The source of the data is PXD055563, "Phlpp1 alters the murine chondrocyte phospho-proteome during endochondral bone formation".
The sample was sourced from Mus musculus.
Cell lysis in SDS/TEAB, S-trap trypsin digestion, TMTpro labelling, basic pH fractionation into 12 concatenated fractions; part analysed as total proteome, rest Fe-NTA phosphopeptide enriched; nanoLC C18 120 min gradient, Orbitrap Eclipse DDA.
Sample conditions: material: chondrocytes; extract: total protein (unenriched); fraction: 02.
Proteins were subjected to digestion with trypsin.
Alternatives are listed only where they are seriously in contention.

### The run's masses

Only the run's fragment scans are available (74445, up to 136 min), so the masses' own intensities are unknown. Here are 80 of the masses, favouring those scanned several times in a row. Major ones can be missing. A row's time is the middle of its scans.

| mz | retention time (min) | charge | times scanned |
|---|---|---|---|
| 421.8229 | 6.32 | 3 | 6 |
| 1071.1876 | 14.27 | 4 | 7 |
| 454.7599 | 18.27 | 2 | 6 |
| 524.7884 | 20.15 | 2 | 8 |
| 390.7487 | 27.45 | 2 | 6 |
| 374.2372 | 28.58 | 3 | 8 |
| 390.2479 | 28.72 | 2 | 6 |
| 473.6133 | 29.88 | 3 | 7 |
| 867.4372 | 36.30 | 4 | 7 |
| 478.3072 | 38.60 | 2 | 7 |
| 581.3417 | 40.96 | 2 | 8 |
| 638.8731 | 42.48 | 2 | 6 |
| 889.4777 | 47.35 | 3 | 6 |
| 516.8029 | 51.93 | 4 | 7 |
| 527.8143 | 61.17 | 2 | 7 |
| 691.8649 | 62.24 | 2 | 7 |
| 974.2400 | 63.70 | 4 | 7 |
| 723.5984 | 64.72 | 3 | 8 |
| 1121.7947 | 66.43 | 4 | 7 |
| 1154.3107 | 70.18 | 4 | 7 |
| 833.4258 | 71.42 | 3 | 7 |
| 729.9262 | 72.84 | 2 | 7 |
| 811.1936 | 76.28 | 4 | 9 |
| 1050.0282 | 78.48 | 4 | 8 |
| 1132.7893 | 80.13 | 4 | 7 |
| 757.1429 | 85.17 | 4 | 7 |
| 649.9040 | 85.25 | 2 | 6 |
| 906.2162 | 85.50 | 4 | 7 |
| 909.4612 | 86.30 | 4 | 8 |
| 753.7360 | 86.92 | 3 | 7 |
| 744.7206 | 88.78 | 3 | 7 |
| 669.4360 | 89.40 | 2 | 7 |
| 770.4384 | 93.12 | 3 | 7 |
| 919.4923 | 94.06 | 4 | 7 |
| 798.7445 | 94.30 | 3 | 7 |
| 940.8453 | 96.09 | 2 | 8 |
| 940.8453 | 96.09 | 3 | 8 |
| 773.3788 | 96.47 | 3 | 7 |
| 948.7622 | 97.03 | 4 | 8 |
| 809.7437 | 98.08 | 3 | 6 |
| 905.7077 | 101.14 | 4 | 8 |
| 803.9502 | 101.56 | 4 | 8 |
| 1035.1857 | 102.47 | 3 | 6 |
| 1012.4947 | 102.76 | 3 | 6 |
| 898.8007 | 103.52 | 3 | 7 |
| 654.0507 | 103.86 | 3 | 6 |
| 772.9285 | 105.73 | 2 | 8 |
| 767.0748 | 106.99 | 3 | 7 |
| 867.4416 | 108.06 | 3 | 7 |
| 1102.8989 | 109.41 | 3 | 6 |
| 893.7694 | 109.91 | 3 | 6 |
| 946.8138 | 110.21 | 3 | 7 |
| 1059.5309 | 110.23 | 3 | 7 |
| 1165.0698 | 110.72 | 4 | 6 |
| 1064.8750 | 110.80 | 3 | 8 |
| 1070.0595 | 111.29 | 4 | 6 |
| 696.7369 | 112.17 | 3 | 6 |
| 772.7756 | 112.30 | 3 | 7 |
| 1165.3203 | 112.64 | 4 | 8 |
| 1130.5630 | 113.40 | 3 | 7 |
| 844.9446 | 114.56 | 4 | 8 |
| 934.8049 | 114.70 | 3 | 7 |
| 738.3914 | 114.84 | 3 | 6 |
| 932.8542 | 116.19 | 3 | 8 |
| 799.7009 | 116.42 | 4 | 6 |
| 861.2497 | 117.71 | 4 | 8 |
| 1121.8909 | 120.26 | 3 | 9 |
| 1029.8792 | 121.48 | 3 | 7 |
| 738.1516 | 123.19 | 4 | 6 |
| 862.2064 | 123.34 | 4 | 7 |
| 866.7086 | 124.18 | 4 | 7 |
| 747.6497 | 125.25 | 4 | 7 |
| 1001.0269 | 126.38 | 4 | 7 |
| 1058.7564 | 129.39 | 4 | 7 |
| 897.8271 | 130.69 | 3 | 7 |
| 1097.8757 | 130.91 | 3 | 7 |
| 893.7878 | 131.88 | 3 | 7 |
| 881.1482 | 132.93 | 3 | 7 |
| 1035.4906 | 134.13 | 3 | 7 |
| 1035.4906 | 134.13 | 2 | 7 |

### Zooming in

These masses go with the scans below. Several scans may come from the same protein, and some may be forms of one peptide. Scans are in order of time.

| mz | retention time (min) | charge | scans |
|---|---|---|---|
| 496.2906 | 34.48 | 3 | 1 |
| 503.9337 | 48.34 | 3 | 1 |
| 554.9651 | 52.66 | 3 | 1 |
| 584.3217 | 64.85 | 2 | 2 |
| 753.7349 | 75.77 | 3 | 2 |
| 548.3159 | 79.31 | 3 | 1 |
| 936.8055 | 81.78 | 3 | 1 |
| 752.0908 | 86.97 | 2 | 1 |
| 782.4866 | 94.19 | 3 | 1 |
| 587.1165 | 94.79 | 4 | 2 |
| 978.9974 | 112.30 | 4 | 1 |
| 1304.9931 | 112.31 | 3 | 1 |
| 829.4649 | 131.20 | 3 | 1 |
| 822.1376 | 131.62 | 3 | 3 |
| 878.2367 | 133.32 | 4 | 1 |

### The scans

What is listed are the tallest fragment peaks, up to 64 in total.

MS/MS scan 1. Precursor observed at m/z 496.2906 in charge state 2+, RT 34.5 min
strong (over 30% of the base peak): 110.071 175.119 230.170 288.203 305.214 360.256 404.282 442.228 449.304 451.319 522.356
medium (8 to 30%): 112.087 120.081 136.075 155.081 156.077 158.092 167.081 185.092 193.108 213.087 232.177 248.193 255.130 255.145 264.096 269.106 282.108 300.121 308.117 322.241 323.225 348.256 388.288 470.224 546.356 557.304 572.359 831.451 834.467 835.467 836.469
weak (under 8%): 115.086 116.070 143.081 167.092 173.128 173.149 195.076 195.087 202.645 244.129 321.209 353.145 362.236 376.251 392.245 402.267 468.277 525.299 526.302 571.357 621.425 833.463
Annotation: y1 +K[TMTpro] 451.32 | y2 +A 522.36 | y3 +V 621.43 | b2 +DP 213.09 | b3 +S 300.12 | b5 +AV 470.22 | b2-H2O 195.08 | b3-H2O 282.11 | b4-H2O 353.15 | a2 185.09 | a5 442.23 | intact tag 305.21
Proposed peptides:
#1 DPSAVAK[TMTpro] (95%)
Protein: Glucose-6-phosphate isomerase (Gpi, P06745)

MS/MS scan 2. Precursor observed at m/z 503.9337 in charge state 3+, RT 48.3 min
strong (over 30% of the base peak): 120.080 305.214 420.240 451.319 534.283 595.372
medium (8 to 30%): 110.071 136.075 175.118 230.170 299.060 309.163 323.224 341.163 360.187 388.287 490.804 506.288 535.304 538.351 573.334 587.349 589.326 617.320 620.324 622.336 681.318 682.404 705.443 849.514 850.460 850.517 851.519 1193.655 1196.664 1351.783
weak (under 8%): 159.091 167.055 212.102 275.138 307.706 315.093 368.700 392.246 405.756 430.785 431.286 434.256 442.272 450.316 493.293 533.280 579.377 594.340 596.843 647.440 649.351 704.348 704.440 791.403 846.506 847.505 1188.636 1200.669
Annotation: y1 +K[TMTpro] 451.32 | y2 +S 538.35 | y3 +G 595.37 | y4 +S 682.40 | b1 +[TMTpro]-D 420.24 | b2 +N 534.28 | b3 +M[Oxidation] 681.32 | b3-CH4SO 617.32 | a1 392.25 | a2 506.29 | immonium F 120.08 | intact tag 305.21
Proposed peptides:
#1 [TMTpro]-DNM[Oxidation]FSGSK[TMTpro] (99%)
Protein: Glucose-6-phosphate isomerase (Gpi, P06745)

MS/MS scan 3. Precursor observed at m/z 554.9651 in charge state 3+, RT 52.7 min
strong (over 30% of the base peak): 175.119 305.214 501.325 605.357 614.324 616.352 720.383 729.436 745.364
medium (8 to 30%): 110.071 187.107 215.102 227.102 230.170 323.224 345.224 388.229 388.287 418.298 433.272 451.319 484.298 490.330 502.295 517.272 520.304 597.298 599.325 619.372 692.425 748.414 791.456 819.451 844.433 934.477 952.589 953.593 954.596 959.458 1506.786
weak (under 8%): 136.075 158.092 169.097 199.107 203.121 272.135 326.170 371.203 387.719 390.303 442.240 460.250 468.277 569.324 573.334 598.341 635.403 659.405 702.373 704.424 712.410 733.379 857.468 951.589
Annotation: y1 +R 175.12 | y3 +VN 388.23 | y4 +E 517.27 | y5 +P 614.32 | y6 +M 745.36 | y7 +V 844.43 | y8 +D 959.46 | b2 +VD 215.10 | b4 +GK[TMTpro] 704.42 | b5 +D 819.45 | y1-NH3 158.09 | y2-NH3 272.14 | y3-NH3 371.20 | y5-NH3 597.30 | a2 187.11 | a5 791.46 | internal PEV 326.17 | internal DGK[TMTpro] 605.36 | internal DGK[TMTpro]D 720.38 | intact tag 305.21
Proposed peptides:
#1 VDGK[TMTpro]DVMPEVNR (99%)
Protein: Glucose-6-phosphate isomerase (Gpi, P06745)

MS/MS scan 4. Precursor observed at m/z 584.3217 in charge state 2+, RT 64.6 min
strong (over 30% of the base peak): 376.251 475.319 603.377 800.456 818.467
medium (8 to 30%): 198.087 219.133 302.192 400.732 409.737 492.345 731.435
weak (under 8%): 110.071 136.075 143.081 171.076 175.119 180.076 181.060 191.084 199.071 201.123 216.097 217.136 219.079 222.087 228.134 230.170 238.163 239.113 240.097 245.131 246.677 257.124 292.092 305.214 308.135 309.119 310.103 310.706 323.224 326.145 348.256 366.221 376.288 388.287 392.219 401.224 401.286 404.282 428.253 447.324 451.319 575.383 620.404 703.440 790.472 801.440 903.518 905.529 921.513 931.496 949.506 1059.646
Annotation: y2 +LS 219.13 | b1 +[TMTpro]-A 376.25 | b2 +V 475.32 | b3 +Q 603.38 | b4 +Q 731.44 | b5 +S 818.47 | b6 +M 949.51 | y2-H2O 201.12 | b5-H2O 800.46 | b5-NH3 801.44 | b6-H2O 931.50 | a1 348.26 | a2 447.32 | a3 575.38 | a4 703.44 | a5 790.47 | a6 921.51 | internal SM-CO 191.08 | internal QS-H2O 198.09 | internal QS 216.10 | internal ML-CO 217.14 | internal SM 219.08 | internal VQ 228.13 | internal ML 245.13 | internal QQ 257.12 | intact tag 305.21
Proposed peptides:
#1 [TMTpro]-AVQQSMLS (98%)
Protein: Tax1-binding protein 3 (Tax1bp3, Q9DBG9)

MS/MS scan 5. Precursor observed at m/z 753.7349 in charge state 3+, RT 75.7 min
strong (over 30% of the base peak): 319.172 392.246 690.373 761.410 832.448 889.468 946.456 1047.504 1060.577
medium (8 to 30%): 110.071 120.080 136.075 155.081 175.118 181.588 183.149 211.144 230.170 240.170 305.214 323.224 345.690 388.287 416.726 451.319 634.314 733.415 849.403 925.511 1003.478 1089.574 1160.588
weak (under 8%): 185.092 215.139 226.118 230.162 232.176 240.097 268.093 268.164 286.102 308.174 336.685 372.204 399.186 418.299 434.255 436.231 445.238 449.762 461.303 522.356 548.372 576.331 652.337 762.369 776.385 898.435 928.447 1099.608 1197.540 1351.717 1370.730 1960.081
Annotation: y1 +R 175.12 | y3 +GS 319.17 | y6 +SLD 634.31 | y7 +Q 762.37 | y8 +S 849.40 | y9 +P 946.46 | y10 +T 1047.50 | y11 +L 1160.59 | y13 +PL 1370.73 | b1 +[TMTpro]-S 392.25 | b3 +PS 576.33 | b5 +GG 690.37 | b6 +A 761.41 | b7 +A 832.45 | b8 +G 889.47 | b10 +PL 1099.61 | y9-H2O 928.45 | a2 461.30 | a6 733.42 | internal GP 155.08 | internal PL-CO 183.15 | internal PS 185.09 | internal PL 211.14 | internal LT 215.14 | internal AGP 226.12 | internal GPL 268.16 | intact tag 305.21
Proposed peptides:
#1 [TMTpro]-SPSGGAAGPLLTPSQSLDGSR (99%)
Protein: BTB/POZ domain-containing protein KCTD12 (Kctd12, Q6WVG3)

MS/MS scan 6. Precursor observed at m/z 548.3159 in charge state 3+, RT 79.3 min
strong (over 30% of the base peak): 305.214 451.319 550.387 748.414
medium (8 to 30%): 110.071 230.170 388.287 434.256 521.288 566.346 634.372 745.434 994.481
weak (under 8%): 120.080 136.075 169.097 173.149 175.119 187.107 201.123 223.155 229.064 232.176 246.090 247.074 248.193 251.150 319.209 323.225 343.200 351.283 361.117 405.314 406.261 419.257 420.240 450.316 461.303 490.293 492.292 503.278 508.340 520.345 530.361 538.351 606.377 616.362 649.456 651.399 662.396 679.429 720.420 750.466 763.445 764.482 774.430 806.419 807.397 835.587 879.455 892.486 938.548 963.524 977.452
Annotation: y1 +K[TMTpro] 451.32 | y2 +V 550.39 | y3 +V 649.46 | y4 +D 764.48 | b1 +[TMTpro]-E 434.26 | b2 +S 521.29 | b3 +L 634.37 | b4 +N 748.41 | b5 +M 879.46 | b6 +D 994.48 | b2-H2O 503.28 | b3-H2O 616.36 | b6-NH3 977.45 | a1 406.26 | a3 606.38 | a4 720.42 | internal SL 201.12 | internal NM 246.09 | internal MD 247.07 | internal NMD 361.12 | intact tag 305.21
Proposed peptides:
#1 [TMTpro]-ESLNMDVVK[TMTpro] (99%)
Protein: Kinesin light chain (Klc1, A0A5F8MPZ2)

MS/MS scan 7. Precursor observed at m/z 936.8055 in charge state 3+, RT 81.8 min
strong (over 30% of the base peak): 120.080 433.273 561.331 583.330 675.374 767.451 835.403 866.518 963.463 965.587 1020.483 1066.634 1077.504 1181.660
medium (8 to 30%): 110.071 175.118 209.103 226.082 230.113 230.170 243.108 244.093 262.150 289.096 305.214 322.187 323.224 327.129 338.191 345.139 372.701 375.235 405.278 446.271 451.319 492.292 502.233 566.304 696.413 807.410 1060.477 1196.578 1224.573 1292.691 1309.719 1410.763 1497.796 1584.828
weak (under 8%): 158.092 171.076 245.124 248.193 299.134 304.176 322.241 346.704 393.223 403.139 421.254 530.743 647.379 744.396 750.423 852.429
Annotation: y1 +R 175.12 | y2 +S 262.15 | y3 +L 375.24 | y4 +A 446.27 | y5 +H 583.33 | y6 +L 696.41 | y7 +A 767.45 | y8 +V 866.52 | y9 +V 965.59 | y10 +T 1066.63 | y11 +D 1181.66 | y12 +Q 1309.72 | y13 +T 1410.76 | y14 +S 1497.80 | y15 +S 1584.83 | b1 +[TMTpro]-Q 433.27 | b2 +Q 561.33 | b3 +N 675.37 | b4 +C[Carbamidomethyl] 835.40 | b5 +Q 963.46 | b6 +G 1020.48 | b7 +G 1077.50 | b8 +F 1224.57 | y1-NH3 158.09 | y2-NH3 245.12 | y5-NH3 566.30 | y7-NH3 750.42 | y12-NH3 1292.69 | b7-NH3 1060.48 | a1 405.28 | a3 647.38 | a4 807.41 | a8 1196.58 | internal HA 209.10 | internal TQ 230.11 | internal QN 243.11 | internal QD 244.09 | internal C[Carbamidomethyl]Q 289.10 | internal ALH 322.19 | internal TQD-H2O 327.13 | internal TQD 345.14 | internal ALHA 393.22 | internal QNC[Carbamidomethyl] 403.14 | internal VALH 421.25 | immonium H 110.07 | immonium F 120.08 | intact tag 305.21
Proposed peptides:
#1 [TMTpro]-QQNC[Carbamidomethyl]QGGFSSTQDTVVALHALSR (99%)
Protein: Alpha-2-macroglobulin (A2M, Q7SIH1, Bos taurus), a common contaminant

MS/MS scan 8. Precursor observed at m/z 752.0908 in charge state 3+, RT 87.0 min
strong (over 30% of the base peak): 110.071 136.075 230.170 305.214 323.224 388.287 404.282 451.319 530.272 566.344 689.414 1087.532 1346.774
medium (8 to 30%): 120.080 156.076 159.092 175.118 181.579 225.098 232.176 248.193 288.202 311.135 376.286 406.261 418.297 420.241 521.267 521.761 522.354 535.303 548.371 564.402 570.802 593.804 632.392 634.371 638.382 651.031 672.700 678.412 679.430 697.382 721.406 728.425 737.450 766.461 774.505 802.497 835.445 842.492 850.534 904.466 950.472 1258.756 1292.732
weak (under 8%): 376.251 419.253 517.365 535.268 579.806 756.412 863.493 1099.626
Annotation: y1 +K[TMTpro] 451.32 | y2 +D 566.34 | y3 +L 679.43 | y4 +Y 842.49 | b1 +[TMTpro]-T 406.26 | b2 +E 535.30 | b3 +V 634.37 | b4 +S 721.41 | b5 +N 835.45 | b6 +N[Deamidated] 950.47 | b7 +H 1087.53 | b8++ +V 593.80 | b7-H2O++ 535.27 | immonium H 110.07 | immonium Y 136.08 | intact tag 305.21
Proposed peptides:
#1 [TMTpro]-TEVSNN[Deamidated]HVLIYLDK[TMTpro] (95%)
Protein: Alpha-2-macroglobulin (A2M, Q7SIH1, Bos taurus), a common contaminant

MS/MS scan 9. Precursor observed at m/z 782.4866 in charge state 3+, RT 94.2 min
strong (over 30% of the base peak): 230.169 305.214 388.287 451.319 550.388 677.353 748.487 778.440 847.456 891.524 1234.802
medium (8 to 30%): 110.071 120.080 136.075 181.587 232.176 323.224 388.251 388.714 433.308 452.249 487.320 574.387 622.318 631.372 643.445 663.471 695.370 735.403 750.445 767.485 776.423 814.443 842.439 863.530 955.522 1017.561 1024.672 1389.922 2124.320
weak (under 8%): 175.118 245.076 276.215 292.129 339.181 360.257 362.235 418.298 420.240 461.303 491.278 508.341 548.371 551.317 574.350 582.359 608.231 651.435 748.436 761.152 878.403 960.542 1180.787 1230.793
Annotation: y1 +K[TMTpro] 451.32 | y2 +V 550.39 | y3 +T 651.44 | y4 +P 748.49 | y5 +K[TMTpro] 1180.79 | b1 +[TMTpro]-M[Oxidation] 452.25 | b2 +V 551.32 | b4 +SG 695.37 | b5 +F 842.44 | b6 +I 955.52 | y1-H2O 433.31 | b2-CH4SO 487.32 | b3-CH4SO 574.35 | b4-CH4SO 631.37 | b5-CH4SO 778.44 | b6-CH4SO 891.52 | a5 814.44 | precursor-CH4SO+++ 761.15 | internal SGF 292.13 | internal PLK[TMTpro] 643.45 | immonium F 120.08 | intact tag 305.21
Proposed peptides:
#1 [TMTpro]-M[Oxidation]VSGFIPLK[TMTpro]PTVK[TMTpro] (99%)
Protein: Alpha-2-macroglobulin (A2M, Q7SIH1, Bos taurus), a common contaminant

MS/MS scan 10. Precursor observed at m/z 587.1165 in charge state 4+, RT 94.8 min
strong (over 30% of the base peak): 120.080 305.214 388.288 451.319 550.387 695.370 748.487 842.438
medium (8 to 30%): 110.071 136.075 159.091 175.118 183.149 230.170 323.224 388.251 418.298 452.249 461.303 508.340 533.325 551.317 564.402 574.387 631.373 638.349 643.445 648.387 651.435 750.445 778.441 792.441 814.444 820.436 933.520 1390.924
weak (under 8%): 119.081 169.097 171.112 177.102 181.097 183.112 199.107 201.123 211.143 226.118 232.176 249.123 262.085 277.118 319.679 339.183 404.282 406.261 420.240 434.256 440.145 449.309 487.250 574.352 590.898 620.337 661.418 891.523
Same neutral mass as scan 9, in a different charge state. Shared peaks include scan 9's b1, b2, b4, b5, y1, y2, y3 and y4.
Annotation: y1 +K[TMTpro] 451.32 | y2 +V 550.39 | y3 +T 651.44 | y4 +P 748.49 | y5++ +K[TMTpro] 590.90 | y7 +PL 1390.92 | b1 +[TMTpro]-M[Oxidation] 452.25 | b2 +V 551.32 | b3 +S 638.35 | b4 +G 695.37 | b5 +F 842.44 | b3-CH4SO 574.35 | b3-H2O 620.34 | b4-CH4SO 631.37 | b5-CH4SO 778.44 | b6-CH4SO 891.52 | a5 814.44 | internal PT-CO 171.11 | internal PT-H2O 181.10 | internal TV-H2O 183.11 | internal IP-CO 183.15 | internal PT 199.11 | internal TV 201.12 | internal IP 211.14 | internal PLK[TMTpro] 643.45 | immonium F 120.08 | intact tag 305.21
Proposed peptides:
#1 [TMTpro]-M[Oxidation]VSGFIPLK[TMTpro]PTVK[TMTpro] (99%)
Protein: Alpha-2-macroglobulin (A2M, Q7SIH1, Bos taurus), a common contaminant

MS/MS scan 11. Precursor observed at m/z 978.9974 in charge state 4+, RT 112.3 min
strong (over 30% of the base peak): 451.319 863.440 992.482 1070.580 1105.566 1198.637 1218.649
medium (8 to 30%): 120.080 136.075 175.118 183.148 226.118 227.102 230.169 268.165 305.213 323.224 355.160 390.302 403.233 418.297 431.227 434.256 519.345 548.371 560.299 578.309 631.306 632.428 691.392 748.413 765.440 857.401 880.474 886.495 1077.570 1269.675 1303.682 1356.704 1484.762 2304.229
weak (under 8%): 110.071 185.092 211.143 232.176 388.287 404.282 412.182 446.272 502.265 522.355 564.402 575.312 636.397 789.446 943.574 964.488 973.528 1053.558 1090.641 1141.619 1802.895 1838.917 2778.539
Annotation: y1 +R 175.12 | y4 +LAS 446.27 | y5 +E 575.31 | y7 +TL 789.45 | y8 +P 886.50 | y9 +S 973.53 | y10 +P 1070.58 | y11 +A 1141.62 | y12 +G 1198.64 | y13 +A 1269.68 | y14 +S 1356.70 | y16 +GA 1484.76 | y19 +PQE 1838.92 | b1 +[TMTpro]-E 434.26 | b3 +GS 578.31 | b4 +L 691.39 | b5 +G 748.41 | b6 +D 863.44 | b7 +E 992.48 | b8 +L 1105.57 | b9 +L 1218.65 | y10-NH3 1053.56 | b3-H2O 560.30 | a7 964.49 | a8 1077.57 | internal LP-CO 183.15 | internal PS 185.09 | internal LP 211.14 | internal PQ 226.12 | internal EP 227.10 | internal PLG 268.17 | internal EPQ 355.16 | internal PQEG 412.18 | internal PLGY 431.23 | internal PLGYA 502.27 | internal PLGYAE 631.31 | immonium Y 136.08 | intact tag 305.21
Proposed peptides:
#1 [TMTpro]-EGSLGDELLPLGYAEPEPQEGASAGAPSPTLELASR (99%)
Protein: BTB/POZ domain-containing protein KCTD12 (Kctd12, Q6WVG3)

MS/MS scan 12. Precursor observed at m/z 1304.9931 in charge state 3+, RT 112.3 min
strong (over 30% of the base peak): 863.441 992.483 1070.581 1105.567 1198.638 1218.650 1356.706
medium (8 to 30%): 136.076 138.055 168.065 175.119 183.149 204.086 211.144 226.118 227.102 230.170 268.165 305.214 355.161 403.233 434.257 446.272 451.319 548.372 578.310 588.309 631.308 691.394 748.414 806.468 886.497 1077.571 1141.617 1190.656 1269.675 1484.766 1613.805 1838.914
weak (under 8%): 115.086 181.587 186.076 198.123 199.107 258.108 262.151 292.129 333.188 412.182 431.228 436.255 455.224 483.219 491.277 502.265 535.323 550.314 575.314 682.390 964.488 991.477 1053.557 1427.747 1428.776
The same neutral mass as scan 11, at another charge and at about the same time. Shared peaks include that scan's y8, y10, y11, y12, y13, y14, y16 and y19.
Annotation: y1 +R 175.12 | y2 +S 262.15 | y3 +A 333.19 | y4 +L 446.27 | y5 +E 575.31 | y8 +PTL 886.50 | y10 +PS 1070.58 | y11 +A 1141.62 | y12 +G 1198.64 | y13 +A 1269.68 | y14 +S 1356.71 | y15 +A 1427.75 | y16 +G 1484.77 | y17 +E 1613.81 | y19 +PQ 1838.91 | b1 +[TMTpro]-E 434.26 | b2 +G 491.28 | b3 +S 578.31 | b4 +L 691.39 | b5 +G 748.41 | b6 +D 863.44 | b7 +E 992.48 | b8 +L 1105.57 | b9 +L 1218.65 | b11 +PL 1428.78 | y10-NH3 1053.56 | a3 550.31 | a7 964.49 | a8 1077.57 | a9 1190.66 | internal LP-CO 183.15 | internal PQ-CO 198.12 | internal PT 199.11 | internal LP 211.14 | internal PQ 226.12 | internal EP 227.10 | internal QE 258.11 | internal PLG 268.17 | internal GYA 292.13 | internal EPQ 355.16 | internal PQEG 412.18 | internal PLGY 431.23 | internal PQEGA 483.22 | internal PLGYA 502.27 | internal PLGYAE 631.31 | immonium Y 136.08 | intact tag 305.21
Proposed peptides:
#1 [TMTpro]-EGSLGDELLPLGYAEPEPQEGASAGAPSPTLELASR (99%)
Protein: BTB/POZ domain-containing protein KCTD12 (Kctd12, Q6WVG3)

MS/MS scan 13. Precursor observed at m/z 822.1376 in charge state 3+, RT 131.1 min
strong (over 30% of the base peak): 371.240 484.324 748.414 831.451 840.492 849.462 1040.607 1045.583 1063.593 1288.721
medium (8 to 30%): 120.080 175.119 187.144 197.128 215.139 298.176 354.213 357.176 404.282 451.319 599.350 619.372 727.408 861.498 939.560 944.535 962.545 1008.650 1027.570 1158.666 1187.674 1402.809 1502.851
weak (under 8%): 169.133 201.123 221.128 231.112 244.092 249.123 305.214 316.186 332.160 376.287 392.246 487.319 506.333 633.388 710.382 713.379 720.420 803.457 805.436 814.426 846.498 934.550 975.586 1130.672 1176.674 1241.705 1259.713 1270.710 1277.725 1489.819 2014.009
Annotation: y1 +R 175.12 | y3 +PV 371.24 | y4 +I 484.32 | y5 +D 599.35 | y6 +Q 727.41 | y7 +L 840.49 | y8 +V 939.56 | y9 +T 1040.61 | y10 +F 1187.67 | y11 +T 1288.72 | y13 +TL 1502.85 | b1 +[TMTpro]-V 404.28 | b3 +TN 619.37 | b4 +E 748.41 | b5 +T 849.46 | b6 +L 962.55 | b7 +T 1063.59 | b8 +L 1176.67 | b9 +T 1277.73 | y3-NH3 354.21 | y6-NH3 710.38 | y11-H2O 1270.71 | b2-H2O 487.32 | b5-H2O 831.45 | b6-H2O 944.54 | b7-H2O 1045.58 | b8-H2O 1158.67 | b9-H2O 1259.71 | a1 376.29 | a4 720.42 | a6 934.55 | internal PV-CO 169.13 | internal TL-CO 187.14 | internal PV 197.13 | internal TV 201.12 | internal TL 215.14 | internal TF-CO 221.13 | internal TF-H2O 231.11 | internal NE 244.09 | internal TF 249.12 | internal TLT-H2O 298.18 | internal TLT 316.19 | internal LQD 357.18 | immonium F 120.08 | intact tag 305.21
Proposed peptides:
#1 [TMTpro]-VTNETLTLTFTVLQDIPVR (99%)
Protein: Alpha-2-macroglobulin (A2M, Q7SIH1, Bos taurus), a common contaminant

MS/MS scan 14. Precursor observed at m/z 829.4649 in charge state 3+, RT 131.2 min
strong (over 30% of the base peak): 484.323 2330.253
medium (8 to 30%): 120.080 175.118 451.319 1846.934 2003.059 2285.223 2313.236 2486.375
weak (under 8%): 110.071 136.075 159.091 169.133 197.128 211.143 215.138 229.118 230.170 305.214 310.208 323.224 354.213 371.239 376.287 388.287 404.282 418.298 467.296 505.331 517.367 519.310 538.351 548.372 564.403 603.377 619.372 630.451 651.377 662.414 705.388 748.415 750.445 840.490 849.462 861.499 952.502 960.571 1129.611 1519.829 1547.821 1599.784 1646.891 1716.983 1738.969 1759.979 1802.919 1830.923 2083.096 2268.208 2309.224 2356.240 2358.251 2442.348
Annotation: none
Proposed peptides: none found

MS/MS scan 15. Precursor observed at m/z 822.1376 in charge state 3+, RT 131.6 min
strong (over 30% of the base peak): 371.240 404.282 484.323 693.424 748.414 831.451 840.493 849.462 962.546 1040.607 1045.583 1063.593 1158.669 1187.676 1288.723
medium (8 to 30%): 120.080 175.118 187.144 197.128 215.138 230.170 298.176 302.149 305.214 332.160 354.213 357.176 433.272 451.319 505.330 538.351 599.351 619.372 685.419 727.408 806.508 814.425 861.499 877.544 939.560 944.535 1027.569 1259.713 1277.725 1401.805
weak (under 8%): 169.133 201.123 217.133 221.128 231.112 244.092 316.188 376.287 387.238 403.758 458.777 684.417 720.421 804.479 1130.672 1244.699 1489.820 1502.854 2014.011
The same precursor as scan 13. The peaks in common include that scan's y5, y6, y7, y8, y9, y10, y11 and y13.
Annotation: y1 +R 175.12 | y3 +PV 371.24 | y4 +I 484.32 | y5 +D 599.35 | y6 +Q 727.41 | y7 +L 840.49 | y8 +V 939.56 | y9 +T 1040.61 | y10 +F 1187.68 | y11 +T 1288.72 | y12 +L 1401.81 | y13 +T 1502.85 | b1 +[TMTpro]-V 404.28 | b2 +T 505.33 | b3 +N 619.37 | b4 +E 748.41 | b5 +T 849.46 | b6 +L 962.55 | b7 +T 1063.59 | b9 +LT 1277.73 | y3-NH3 354.21 | b5-H2O 831.45 | b6-H2O 944.54 | b7-H2O 1045.58 | b8-H2O 1158.67 | b9-H2O 1259.71 | a1 376.29 | a4 720.42 | internal PV-CO 169.13 | internal TL-CO 187.14 | internal PV 197.13 | internal TV 201.12 | internal TL 215.14 | internal NE 244.09 | internal TLT-H2O 298.18 | internal TLT 316.19 | internal LQD 357.18 | immonium F 120.08 | intact tag 305.21
Proposed peptides:
#1 [TMTpro]-VTNETLTLTFTVLQDIPVR (99%)
Protein: Alpha-2-macroglobulin (A2M, Q7SIH1, Bos taurus), a common contaminant

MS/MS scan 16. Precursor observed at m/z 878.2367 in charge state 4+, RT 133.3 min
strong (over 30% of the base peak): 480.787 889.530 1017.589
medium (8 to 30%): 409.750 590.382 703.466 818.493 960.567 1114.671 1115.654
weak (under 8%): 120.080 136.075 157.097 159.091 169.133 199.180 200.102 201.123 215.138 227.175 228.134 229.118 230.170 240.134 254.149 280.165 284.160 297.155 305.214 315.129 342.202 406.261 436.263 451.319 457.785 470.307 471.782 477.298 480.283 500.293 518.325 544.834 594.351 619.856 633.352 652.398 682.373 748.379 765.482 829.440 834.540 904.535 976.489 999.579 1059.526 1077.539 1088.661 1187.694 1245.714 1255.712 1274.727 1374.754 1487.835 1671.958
Annotation: y4 470.31 | y8 904.54 | y10 +PL 1114.67 | y11 +M 1245.71 | y12 +E 1374.75 | y13 +L 1487.84 | y15 +AL 1671.96 | b3 +[TMTpro]-GGV 518.33 | b4 +D 633.35 | b5 +D 748.38 | b7 +EV 976.49 | b8 +T 1077.54 | b8-H2O 1059.53 | immonium Y 136.08 | intact tag 305.21
Proposed peptides:
#1 [TMTpro]-GGVDDEVTLSAYITIALLEMPLPVTHPVVR (90%)
Protein: Alpha-2-macroglobulin (A2M, Q7SIH1, Bos taurus), a common contaminant

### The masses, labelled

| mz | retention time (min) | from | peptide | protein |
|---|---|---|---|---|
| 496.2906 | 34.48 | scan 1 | DPSAVAK[TMTpro] | Gpi |
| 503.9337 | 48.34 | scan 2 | [TMTpro]-DNM[Oxidation]FSGSK[TMTpro] | Gpi |
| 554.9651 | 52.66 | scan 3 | VDGK[TMTpro]DVMPEVNR | Gpi |
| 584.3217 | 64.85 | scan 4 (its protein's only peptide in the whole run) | [TMTpro]-AVQQSMLS | Tax1bp3 (rests on one peptide) |
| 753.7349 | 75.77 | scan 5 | [TMTpro]-SPSGGAAGPLLTPSQSLDGSR | Kctd12 |
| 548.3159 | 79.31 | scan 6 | [TMTpro]-ESLNMDVVK[TMTpro] | Klc1 |
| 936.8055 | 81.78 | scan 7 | [TMTpro]-QQNC[Carbamidomethyl]QGGFSSTQDTVVALHALSR | A2M of Bos taurus, a contaminant |
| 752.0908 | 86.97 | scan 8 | [TMTpro]-TEVSNN[Deamidated]HVLIYLDK[TMTpro] | A2M of Bos taurus, a contaminant |
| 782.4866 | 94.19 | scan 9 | [TMTpro]-M[Oxidation]VSGFIPLK[TMTpro]PTVK[TMTpro] | A2M of Bos taurus, a contaminant |
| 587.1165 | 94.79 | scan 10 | [TMTpro]-M[Oxidation]VSGFIPLK[TMTpro]PTVK[TMTpro] | A2M of Bos taurus, a contaminant |
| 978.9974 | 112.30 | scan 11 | [TMTpro]-EGSLGDELLPLGYAEPEPQEGASAGAPSPTLELASR | Kctd12 |
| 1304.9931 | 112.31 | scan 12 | [TMTpro]-EGSLGDELLPLGYAEPEPQEGASAGAPSPTLELASR | Kctd12 |
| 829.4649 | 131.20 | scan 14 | no label | - |
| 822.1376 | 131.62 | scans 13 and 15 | [TMTpro]-VTNETLTLTFTVLQDIPVR | A2M of Bos taurus, a contaminant |
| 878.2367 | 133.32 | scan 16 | [TMTpro]-GGVDDEVTLSAYITIALLEMPLPVTHPVVR | A2M of Bos taurus, a contaminant |

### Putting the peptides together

- Scans 1, 2 and 3: 3 peptides of Glucose-6-phosphate isomerase (Gpi, P06745). These scans cover residues 82-89, 113-124 and 235-241 of its 558 residues.
- Scans 5, 11 and 12: 2 peptides of BTB/POZ domain-containing protein KCTD12 (Kctd12, Q6WVG3). These scans cover residues 151-207 of its 327 residues.
- Scans 7, 8, 9, 10, 13, 15 and 16: 5 peptides of Alpha-2-macroglobulin (A2M, Q7SIH1, Bos taurus), a common contaminant. These scans cover residues 1130-1159, 1278-1300, 1422-1434 and 1444-1476 of its 1510 residues.